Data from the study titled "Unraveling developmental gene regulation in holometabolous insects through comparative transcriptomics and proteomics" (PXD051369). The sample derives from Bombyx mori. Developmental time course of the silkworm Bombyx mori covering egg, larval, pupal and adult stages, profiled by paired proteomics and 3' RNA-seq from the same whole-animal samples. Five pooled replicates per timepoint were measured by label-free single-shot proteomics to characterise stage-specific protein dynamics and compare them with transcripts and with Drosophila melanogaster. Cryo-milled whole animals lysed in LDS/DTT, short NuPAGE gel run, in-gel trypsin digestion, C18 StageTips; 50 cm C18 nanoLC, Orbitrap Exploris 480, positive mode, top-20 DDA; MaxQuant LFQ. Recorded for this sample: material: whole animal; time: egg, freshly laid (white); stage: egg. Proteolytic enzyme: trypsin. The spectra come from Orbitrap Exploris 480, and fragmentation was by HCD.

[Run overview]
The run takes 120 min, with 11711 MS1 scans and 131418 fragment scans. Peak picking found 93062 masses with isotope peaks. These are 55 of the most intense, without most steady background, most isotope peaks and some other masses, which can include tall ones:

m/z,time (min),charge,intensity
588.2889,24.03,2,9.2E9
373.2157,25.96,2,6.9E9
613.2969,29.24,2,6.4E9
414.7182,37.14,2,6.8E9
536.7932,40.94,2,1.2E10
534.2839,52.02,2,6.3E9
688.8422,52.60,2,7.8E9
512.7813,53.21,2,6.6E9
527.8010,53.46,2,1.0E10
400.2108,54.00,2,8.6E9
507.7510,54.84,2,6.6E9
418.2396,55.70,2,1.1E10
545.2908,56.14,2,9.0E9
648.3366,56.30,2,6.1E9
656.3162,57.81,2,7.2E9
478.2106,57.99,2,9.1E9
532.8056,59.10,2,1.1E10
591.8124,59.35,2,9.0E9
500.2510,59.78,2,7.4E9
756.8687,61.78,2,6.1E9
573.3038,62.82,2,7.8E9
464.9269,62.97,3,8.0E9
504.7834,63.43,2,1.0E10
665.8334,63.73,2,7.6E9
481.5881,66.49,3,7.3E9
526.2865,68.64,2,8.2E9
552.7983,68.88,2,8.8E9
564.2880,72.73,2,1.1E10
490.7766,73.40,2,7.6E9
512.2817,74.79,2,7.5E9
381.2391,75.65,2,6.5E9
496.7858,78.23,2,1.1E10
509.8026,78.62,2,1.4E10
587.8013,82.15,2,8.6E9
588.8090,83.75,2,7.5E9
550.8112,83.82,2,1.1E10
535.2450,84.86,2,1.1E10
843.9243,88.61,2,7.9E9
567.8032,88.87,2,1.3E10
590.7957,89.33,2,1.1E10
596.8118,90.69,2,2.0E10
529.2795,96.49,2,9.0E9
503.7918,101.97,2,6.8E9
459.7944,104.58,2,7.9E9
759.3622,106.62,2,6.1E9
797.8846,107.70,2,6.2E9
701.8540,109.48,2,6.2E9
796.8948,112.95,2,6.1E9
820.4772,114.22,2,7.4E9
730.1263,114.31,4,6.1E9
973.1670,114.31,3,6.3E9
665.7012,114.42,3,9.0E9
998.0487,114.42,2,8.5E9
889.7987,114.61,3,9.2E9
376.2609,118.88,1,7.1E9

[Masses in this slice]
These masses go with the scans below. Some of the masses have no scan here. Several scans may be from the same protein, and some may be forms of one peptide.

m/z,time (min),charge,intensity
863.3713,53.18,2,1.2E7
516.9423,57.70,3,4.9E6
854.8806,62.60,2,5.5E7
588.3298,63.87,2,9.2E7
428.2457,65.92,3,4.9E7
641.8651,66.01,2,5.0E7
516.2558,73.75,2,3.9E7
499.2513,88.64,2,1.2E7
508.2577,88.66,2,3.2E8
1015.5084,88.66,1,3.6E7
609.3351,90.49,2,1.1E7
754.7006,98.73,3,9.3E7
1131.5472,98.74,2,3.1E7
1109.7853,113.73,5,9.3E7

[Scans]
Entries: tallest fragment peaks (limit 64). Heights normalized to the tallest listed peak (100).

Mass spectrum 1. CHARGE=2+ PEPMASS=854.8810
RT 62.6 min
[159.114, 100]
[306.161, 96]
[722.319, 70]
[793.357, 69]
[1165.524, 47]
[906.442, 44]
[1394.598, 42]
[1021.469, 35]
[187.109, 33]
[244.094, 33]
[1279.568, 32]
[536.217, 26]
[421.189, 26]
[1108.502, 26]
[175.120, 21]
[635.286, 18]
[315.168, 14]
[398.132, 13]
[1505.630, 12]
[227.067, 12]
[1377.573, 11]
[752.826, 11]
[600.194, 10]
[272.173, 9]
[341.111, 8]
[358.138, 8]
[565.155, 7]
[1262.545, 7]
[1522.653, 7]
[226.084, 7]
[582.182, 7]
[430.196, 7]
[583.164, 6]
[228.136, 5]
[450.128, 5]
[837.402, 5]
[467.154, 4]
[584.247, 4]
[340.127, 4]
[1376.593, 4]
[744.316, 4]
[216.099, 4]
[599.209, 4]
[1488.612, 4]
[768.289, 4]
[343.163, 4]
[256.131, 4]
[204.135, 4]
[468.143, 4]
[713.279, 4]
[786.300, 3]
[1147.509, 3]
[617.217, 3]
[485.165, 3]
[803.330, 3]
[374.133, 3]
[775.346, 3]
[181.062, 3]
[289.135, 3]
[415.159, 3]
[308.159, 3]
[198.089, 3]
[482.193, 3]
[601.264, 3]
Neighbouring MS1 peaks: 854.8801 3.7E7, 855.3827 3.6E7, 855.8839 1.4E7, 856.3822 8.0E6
Proposed sequence: SVQDNGSDLASVDDMR
Confidence: confident
From: Transferrin (692564, O97158)
Marked peaks: 159.114 a2; 306.161 y2; 722.319 y6; 793.357 y7; 1165.524 y11; 906.442 y8; 1394.598 y13; 1021.469 y9; 187.109 b2; 244.094 QD internal; 1279.568 y12; 536.217 y4; 421.189 y3; 1108.502 y10; 175.120 y1; 635.286 y5; 315.168 b3; 1505.630 y14-NH3; 1377.573 y13-NH3; 752.826 y14-H2O^2+; 358.138 QDN internal; 1262.545 y12-NH3; 1522.653 y14; 430.196 b4; 228.136 VQ internal; 1376.593 y13-H2O; 216.099 QD-CO internal; 343.163 VQD internal; 786.300 b8-NH3; 1147.509 y11-H2O; 803.330 b8; 374.133 DNGS internal; 775.346 y7-H2O; 289.135 y2-NH3; 415.159 QDNG internal; 601.264 b6

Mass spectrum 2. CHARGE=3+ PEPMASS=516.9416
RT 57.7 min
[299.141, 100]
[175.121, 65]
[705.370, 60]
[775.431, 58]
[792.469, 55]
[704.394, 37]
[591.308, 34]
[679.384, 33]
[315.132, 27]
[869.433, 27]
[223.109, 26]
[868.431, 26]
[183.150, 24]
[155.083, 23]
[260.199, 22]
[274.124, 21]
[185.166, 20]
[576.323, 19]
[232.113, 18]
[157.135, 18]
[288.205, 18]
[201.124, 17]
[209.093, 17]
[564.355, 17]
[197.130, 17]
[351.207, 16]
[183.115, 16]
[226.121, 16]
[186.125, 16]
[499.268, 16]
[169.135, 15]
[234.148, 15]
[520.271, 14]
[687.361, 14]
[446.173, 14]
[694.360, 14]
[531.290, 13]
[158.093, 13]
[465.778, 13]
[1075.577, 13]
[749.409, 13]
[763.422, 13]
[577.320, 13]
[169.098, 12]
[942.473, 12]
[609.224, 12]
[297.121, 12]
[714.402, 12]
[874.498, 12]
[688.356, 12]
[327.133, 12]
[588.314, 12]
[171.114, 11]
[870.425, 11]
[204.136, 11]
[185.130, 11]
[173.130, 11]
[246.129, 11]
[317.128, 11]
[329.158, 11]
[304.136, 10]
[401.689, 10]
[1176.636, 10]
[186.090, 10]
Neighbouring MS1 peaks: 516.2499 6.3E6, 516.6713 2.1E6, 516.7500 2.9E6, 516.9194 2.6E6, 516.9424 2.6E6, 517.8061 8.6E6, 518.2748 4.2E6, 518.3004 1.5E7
Proposed sequence: LC[Carbamidomethyl]VTSNVALAK[Carbamidomethyl]C[Carbamidomethyl]R
Confidence: probable
From: Transferrin (692564, O97158)
Marked peaks: 175.121 y1; 775.431 y6; 704.394 y5; 591.308 y4; 274.124 b2; 520.271 y3; 687.361 y5-NH3; 158.093 y1-NH3; 1075.577 y9; 874.498 y7; 246.129 a2; 1176.636 y10

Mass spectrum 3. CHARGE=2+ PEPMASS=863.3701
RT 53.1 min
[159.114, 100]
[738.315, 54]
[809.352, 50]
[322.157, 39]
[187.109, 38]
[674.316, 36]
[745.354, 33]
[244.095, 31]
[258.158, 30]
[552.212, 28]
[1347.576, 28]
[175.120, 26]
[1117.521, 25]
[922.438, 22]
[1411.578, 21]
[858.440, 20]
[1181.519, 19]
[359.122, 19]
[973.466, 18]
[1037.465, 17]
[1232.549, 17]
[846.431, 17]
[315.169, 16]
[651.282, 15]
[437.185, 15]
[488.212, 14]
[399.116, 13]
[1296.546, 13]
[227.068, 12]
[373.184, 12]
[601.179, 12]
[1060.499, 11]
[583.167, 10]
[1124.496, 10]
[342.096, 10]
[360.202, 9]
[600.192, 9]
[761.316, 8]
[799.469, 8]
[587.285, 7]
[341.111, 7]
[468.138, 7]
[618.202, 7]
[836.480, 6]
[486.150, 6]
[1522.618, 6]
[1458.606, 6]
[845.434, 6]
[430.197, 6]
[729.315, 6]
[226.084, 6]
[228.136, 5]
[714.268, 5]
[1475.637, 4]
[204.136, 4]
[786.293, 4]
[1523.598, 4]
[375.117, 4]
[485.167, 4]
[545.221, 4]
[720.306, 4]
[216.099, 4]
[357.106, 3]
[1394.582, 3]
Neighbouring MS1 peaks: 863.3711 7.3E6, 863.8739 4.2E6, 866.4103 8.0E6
Against scan 1, the neutral mass is about 16.98 Da heavier. The peaks in common include scan 1's b2, b3, b4 and y1. Shifted by that mass: that scan's y12 to 1296.546, y13 to 1411.578.
Proposed sequence: SVQDN[Deamidated]GSDLASVDDM[Oxidation]R
Confidence: confident
From: Transferrin (692564, O97158)
Marked peaks: 159.114 a2; 738.315 y6; 809.352 y7; 322.157 y2; 187.109 b2; 674.316 y6-CH4SO; 745.354 y7-CH4SO; 244.095 QD internal; 258.158 y2-CH4SO; 552.212 y4; 1347.576 y13-CH4SO; 175.120 y1; 1117.521 y11-CH4SO; 922.438 y8; 1411.578 y13; 858.440 y8-CH4SO; 1181.519 y11; 359.122 QDN[Deamidated] internal; 973.466 y9-CH4SO; 1037.465 y9; 1232.549 y12-CH4SO; 315.169 b3; 651.282 y5; 437.185 y3; 488.212 y4-CH4SO; 1296.546 y12; 373.184 y3-CH4SO; 1060.499 y10-CH4SO; 1124.496 y10; 761.316 y14-H2O^2+; 587.285 y5-CH4SO; 1522.618 y14-NH3; 430.197 b4; 228.136 VQ internal; 1475.637 y14-CH4SO; 786.293 b8-H2O; 375.117 DN[Deamidated]GS internal; 545.221 b5; 720.306 y6-H2O; 216.099 QD-CO internal

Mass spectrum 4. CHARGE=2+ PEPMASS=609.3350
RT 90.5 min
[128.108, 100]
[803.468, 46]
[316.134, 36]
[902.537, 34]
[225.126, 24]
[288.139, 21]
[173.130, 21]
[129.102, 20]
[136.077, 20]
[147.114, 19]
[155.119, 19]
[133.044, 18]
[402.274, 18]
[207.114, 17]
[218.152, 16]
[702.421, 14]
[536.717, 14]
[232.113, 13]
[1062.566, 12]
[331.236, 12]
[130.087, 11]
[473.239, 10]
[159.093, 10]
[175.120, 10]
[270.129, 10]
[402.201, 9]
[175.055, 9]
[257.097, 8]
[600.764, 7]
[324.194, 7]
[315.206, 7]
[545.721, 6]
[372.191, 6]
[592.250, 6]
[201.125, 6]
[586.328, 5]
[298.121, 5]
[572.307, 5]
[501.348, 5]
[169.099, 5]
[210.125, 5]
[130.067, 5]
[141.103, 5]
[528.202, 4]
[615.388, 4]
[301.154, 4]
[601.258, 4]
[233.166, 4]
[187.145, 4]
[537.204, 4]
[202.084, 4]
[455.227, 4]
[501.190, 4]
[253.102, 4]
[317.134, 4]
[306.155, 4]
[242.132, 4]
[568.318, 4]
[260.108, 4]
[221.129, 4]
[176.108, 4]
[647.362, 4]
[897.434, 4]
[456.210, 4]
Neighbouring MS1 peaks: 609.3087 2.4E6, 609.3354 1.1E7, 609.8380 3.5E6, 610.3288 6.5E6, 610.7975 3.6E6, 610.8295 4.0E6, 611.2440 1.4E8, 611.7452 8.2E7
Proposed sequence: [Acetyl]-LC[Carbamidomethyl]VTSNVALAK
Confidence: probable
From: Transferrin (692564, O97158)
Marked peaks: 128.108 a1; 803.468 y8; 316.134 b2; 902.537 y9; 288.139 a2; 129.102 y1-H2O; 147.114 y1; 133.044 imm. C(cam); 402.274 y4; 218.152 y2; 702.421 y7; 232.113 C[Carbamidomethyl]V-CO internal; 1062.566 y10; 331.236 y3; 130.087 y1-NH3; 402.201 VTSN internal; 372.191 SNVA internal; 201.125 y2-NH3; 298.121 b2-H2O; 501.348 y5; 615.388 y6; 301.154 SNV internal; 202.084 SN internal; 260.108 C[Carbamidomethyl]V internal

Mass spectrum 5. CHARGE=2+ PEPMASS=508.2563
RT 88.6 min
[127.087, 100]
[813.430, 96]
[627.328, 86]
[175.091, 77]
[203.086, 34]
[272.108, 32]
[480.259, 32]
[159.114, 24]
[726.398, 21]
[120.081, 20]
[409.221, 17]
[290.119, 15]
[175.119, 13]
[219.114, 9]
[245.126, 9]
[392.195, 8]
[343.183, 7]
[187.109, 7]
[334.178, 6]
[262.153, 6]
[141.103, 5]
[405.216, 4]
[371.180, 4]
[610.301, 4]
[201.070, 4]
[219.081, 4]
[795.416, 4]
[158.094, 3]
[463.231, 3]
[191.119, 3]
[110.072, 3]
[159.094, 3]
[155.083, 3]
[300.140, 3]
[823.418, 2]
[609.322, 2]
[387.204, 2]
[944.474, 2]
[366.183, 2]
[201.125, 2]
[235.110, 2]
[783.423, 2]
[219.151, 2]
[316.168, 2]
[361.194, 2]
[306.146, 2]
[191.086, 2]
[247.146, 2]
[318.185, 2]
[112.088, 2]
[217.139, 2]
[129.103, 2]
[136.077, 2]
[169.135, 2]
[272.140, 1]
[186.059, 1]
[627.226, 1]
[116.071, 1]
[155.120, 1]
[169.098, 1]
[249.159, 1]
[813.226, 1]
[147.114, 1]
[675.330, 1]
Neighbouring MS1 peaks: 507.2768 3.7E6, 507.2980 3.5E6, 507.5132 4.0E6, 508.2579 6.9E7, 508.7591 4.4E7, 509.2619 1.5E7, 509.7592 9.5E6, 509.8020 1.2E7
Proposed sequence: AMSVFAFSR
Confidence: confident
From: Transferrin (692564, O97158)
Marked peaks: 813.430 y7; 627.328 y5; 175.091 a2; 203.086 b2; 272.108 b3-H2O; 480.259 y4; 159.114 SV-CO internal; 726.398 y6; 120.081 imm. F; 409.221 y3; 290.119 b3; 175.119 y1; 219.114 FA internal; 245.126 y2-NH3; 392.195 y3-NH3; 187.109 SV internal; 334.178 SVF internal; 262.153 y2; 405.216 SVFA internal; 371.180 b4-H2O; 610.301 y5-NH3; 201.070 MS-H2O internal; 219.081 MS internal; 795.416 y7-H2O; 158.094 y1-NH3; 463.231 y4-NH3; 191.119 FA-CO internal; 609.322 y5-H2O; 944.474 y8; 366.183 FAF internal; 235.110 FS internal; 219.151 VF-CO internal; 316.168 SVF-H2O internal; 306.146 AFS internal; 191.086 MS-CO internal; 247.146 VF internal; 318.185 VFA internal; 112.088 imm. R-NH3; 169.098 SV-H2O internal

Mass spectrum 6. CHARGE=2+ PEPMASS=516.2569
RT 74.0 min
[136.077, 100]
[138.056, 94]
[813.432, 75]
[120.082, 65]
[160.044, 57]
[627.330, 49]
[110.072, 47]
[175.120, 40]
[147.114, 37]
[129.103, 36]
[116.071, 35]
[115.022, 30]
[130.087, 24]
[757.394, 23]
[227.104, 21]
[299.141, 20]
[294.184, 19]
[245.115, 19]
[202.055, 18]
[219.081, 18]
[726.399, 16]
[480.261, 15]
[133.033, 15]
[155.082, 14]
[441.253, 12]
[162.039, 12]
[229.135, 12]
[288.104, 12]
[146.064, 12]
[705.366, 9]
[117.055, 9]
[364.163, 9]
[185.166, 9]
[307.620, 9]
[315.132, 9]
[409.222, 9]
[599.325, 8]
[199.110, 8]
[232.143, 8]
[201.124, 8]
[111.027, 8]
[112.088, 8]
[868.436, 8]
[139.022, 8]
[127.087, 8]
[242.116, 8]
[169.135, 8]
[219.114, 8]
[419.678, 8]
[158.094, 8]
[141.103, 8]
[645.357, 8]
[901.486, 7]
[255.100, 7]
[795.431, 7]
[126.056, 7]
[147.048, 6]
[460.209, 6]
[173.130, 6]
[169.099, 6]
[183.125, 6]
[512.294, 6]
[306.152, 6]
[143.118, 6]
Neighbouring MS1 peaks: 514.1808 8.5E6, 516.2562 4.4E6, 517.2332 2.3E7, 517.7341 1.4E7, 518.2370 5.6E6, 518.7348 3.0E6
Relative to scan 5, this peptide measures about 16.00 Da heavier. Recurring here: scan 5's y1, y3, y4, y5, y6 and y7. Shifted by that mass: scan 5's b2 to 219.081.
Proposed sequence: AM[Oxidation]SVFAFSR
Confidence: confident
From: Transferrin (692564, O97158)
Marked peaks: 813.432 y7; 120.082 imm. F; 627.330 y5; 175.120 y1; 219.081 b2; 726.399 y6; 480.261 y4; 155.082 b2-CH4SO; 288.104 b3-H2O; 409.222 y3; 112.088 imm. R-NH3; 242.116 b3-CH4SO; 158.094 y1-NH3

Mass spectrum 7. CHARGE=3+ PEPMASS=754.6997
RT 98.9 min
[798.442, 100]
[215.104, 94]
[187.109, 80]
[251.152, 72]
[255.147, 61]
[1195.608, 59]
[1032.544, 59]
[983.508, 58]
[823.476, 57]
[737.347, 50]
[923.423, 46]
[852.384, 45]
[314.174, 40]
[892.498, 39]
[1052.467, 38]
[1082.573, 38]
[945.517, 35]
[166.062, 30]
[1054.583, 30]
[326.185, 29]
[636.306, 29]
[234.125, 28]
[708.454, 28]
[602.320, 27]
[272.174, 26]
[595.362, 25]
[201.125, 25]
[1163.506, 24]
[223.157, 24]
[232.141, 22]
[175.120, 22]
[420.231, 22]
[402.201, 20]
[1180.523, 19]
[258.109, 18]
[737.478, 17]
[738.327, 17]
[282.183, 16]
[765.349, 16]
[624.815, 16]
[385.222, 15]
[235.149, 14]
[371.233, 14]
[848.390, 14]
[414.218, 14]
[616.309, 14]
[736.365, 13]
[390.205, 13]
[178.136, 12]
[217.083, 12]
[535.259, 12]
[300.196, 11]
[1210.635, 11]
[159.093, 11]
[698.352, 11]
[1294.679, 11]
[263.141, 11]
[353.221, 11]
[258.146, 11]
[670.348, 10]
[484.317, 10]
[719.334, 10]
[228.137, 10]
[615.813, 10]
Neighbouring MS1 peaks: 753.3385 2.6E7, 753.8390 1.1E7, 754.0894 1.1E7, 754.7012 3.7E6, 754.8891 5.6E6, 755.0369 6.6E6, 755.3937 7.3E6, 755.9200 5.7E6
Proposed sequence: DIRPILDC[Carbamidomethyl]VQEASETDC[Carbamidomethyl]LK
Confidence: confident
From: Transferrin (692564, O97158)
Marked peaks: 983.508 b8; 823.476 b7; 923.423 y8; 852.384 y7; 1052.467 y9; 1082.573 b9; 1054.583 a9; 636.306 y5; 708.454 b6; 595.362 b5; 201.125 a2; 1163.506 y10-NH3; 420.231 y3; 1180.523 y10; 765.349 y6; 385.222 b3; 535.259 y4; 1210.635 b10; 670.348 b11^2+

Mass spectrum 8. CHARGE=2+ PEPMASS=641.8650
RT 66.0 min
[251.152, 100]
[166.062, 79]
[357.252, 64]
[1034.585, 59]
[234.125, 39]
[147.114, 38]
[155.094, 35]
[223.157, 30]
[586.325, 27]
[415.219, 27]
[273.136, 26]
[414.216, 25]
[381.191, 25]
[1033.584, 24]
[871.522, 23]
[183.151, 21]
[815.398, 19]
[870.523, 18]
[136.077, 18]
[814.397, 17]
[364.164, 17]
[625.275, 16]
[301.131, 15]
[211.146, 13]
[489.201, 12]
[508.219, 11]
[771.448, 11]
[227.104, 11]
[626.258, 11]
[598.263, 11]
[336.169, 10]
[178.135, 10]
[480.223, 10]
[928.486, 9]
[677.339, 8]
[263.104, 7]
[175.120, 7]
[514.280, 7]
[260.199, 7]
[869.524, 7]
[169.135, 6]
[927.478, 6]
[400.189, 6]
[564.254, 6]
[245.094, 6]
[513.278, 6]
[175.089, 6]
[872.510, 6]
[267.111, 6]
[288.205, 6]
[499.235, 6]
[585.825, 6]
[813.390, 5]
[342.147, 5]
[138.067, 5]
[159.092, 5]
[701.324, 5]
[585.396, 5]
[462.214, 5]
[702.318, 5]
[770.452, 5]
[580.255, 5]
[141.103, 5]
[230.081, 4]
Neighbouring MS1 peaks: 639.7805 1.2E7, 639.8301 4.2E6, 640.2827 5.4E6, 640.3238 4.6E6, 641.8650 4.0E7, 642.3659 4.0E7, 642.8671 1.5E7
Proposed sequence: IHYVADNIPIK
Confidence: confident
From: Transferrin (692564, O97158)
Marked peaks: 251.152 b2; 357.252 y3; 147.114 y1; 223.157 a2; 414.216 b3; 136.077 imm. Y; 260.199 y2; 869.524 y8; 513.278 b4; 813.390 b7; 770.452 y7

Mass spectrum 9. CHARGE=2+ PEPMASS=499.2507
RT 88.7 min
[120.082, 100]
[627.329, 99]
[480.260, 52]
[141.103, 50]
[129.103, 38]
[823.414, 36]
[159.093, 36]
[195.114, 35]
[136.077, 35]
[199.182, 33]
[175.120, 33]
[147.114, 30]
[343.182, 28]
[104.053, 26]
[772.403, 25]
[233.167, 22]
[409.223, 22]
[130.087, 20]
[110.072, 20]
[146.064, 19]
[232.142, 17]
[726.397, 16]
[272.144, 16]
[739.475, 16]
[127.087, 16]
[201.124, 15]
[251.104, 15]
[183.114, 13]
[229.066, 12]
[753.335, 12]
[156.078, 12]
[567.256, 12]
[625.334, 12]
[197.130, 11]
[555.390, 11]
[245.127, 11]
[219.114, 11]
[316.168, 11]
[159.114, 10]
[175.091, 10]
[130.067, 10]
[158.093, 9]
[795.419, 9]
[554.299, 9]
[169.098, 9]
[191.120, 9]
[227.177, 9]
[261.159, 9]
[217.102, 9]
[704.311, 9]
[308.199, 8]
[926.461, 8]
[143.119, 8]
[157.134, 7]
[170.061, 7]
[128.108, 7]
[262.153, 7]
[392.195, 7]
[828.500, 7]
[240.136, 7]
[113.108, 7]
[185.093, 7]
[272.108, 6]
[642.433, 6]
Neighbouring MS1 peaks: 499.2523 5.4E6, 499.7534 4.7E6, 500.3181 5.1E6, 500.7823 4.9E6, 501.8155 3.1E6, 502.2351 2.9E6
Compared with scan 5, this peptide measures about 18.01 Da lighter. The peaks in common include scan 5's y1, y2, y3, y4, y5 and y6. Shifted by that mass: scan 5's b3 to 272.108, y7 to 795.419, y8 to 926.461.
Proposed sequence: AMS[Dehydrated]VFAFSR
Confidence: probable
From: Transferrin (692564, O97158)
Marked peaks: 120.082 imm. F; 627.329 y5; 480.260 y4; 175.120 y1; 104.053 imm. M; 409.223 y3; 726.397 y6; 245.127 y2-NH3; 316.168 S[Dehydrated]VF internal; 175.091 a2; 158.093 y1-NH3; 795.419 y7; 926.461 y8; 262.153 y2; 392.195 y3-NH3; 272.108 b3

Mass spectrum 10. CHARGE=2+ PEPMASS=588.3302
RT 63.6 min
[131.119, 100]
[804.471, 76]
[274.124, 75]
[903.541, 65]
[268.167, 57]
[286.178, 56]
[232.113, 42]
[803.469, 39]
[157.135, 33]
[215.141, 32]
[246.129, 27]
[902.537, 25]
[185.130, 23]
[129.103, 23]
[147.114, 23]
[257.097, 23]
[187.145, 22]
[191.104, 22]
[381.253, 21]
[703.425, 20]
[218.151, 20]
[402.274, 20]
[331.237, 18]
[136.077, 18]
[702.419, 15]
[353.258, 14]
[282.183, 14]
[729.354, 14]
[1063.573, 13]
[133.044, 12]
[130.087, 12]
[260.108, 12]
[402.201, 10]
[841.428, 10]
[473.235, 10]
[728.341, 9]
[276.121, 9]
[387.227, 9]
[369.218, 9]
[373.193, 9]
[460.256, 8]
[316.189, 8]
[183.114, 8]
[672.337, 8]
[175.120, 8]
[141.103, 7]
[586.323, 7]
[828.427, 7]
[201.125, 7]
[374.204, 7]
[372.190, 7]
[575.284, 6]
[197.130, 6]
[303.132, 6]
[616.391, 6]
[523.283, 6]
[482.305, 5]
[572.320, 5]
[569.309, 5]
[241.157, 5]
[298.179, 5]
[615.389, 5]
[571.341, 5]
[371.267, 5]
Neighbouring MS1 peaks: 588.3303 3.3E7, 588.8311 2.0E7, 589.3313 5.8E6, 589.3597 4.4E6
Against scan 4, the neutral mass is about 42.01 Da lighter. The peaks in common include scan 4's y1, y2, y3, y4, y6, y7, y8 and y9. Moved by the same mass: scan 4's b2 to 274.124.
Proposed sequence: LC[Carbamidomethyl]VTSNVALAK
Confidence: confident
From: Transferrin (692564, O97158)
Marked peaks: 274.124 b2; 803.469 y8; 246.129 a2; 902.537 y9; 129.103 y1-H2O; 147.114 y1; 218.151 y2; 402.274 y4; 331.237 y3; 702.419 y7; 133.044 imm. C(cam); 130.087 y1-NH3; 402.201 VTSN internal; 373.193 b3; 201.125 y2-NH3; 372.190 SNVA internal; 303.132 TSN internal; 615.389 y6

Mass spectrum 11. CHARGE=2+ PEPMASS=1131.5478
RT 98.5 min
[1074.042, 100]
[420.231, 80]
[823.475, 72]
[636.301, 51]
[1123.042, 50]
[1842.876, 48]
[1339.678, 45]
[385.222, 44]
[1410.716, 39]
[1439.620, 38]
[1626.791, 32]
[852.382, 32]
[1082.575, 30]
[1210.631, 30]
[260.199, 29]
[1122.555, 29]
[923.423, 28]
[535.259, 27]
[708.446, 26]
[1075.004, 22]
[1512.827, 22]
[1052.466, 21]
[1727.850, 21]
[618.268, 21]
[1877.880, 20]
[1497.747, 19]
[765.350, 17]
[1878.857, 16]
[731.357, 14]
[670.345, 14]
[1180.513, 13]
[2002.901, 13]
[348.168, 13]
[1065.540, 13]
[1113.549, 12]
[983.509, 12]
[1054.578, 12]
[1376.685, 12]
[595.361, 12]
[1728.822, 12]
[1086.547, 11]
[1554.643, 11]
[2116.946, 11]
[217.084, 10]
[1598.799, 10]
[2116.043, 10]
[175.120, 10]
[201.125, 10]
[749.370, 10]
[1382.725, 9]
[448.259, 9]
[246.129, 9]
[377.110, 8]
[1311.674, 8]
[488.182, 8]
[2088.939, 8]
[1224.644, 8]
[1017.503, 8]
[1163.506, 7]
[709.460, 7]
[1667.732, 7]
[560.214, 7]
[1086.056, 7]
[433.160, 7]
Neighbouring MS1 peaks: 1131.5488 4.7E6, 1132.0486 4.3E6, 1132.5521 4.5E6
The same neutral mass as scan 7, at another charge and at about the same time. Shared peaks include scan 7's b11^2+, y3, y4, y5, y6, y7, y8 and y9.
Proposed sequence: DIRPILDC[Carbamidomethyl]VQEASETDC[Carbamidomethyl]LK
Confidence: confident
From: Transferrin (692564, O97158)
Marked peaks: 1074.042 y18^2+; 420.231 y3; 823.475 b7; 636.301 y5; 1123.042 prec-NH3^2+; 1842.876 b16; 1339.678 b11; 385.222 b3; 1410.716 b12; 1439.620 y12; 1626.791 b14; 852.382 y7; 1082.575 b9; 1210.631 b10; 260.199 y2; 1122.555 prec-H2O^2+; 923.423 y8; 535.259 y4; 708.446 b6; 1052.466 y9; 1727.850 b15; 1877.880 y16; 1497.747 b13; 765.350 y6; 670.345 b11^2+; 2002.901 b17; 1065.540 b9-NH3; 983.509 b8; 1054.578 a9; 595.361 b5; 1554.643 y13; 217.084 SE internal; 1598.799 a14; 201.125 a2; 1382.725 a12; 1017.503 y17^2+; 1163.506 y10-NH3; 1667.732 y14; 433.160 SETD internal

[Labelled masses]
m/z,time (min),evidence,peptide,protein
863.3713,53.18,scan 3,SVQDN[Deamidated]GSDLASVDDM[Oxidation]R,Transferrin (O97158)
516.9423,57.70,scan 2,LC[Carbamidomethyl]VTSNVALAK[Carbamidomethyl]C[Carbamidomethyl]R,Transferrin (O97158)
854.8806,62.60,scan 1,SVQDNGSDLASVDDMR,Transferrin (O97158)
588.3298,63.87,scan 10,LC[Carbamidomethyl]VTSNVALAK,Transferrin (O97158)
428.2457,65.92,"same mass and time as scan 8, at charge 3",IHYVADNIPIK,Transferrin (O97158)
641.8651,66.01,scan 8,IHYVADNIPIK,Transferrin (O97158)
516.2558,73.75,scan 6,AM[Oxidation]SVFAFSR,Transferrin (O97158)
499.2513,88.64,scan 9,AMS[Dehydrated]VFAFSR,Transferrin (O97158)
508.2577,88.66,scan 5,AMSVFAFSR,Transferrin (O97158)
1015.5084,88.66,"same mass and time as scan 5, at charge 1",AMSVFAFSR,Transferrin (O97158)
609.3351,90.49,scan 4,[Acetyl]-LC[Carbamidomethyl]VTSNVALAK,Transferrin (O97158)
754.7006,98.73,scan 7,DIRPILDC[Carbamidomethyl]VQEASETDC[Carbamidomethyl]LK,Transferrin (O97158)
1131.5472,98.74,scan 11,DIRPILDC[Carbamidomethyl]VQEASETDC[Carbamidomethyl]LK,Transferrin (O97158)
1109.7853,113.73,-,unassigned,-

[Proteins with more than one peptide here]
- Scans 1, 2, 3, 4, 5, 6, 7, 8, 9, 10 and 11: 6 peptides of Transferrin (692564, O97158). These scans cover residues 336-346 and 373-429 of its 681 residues.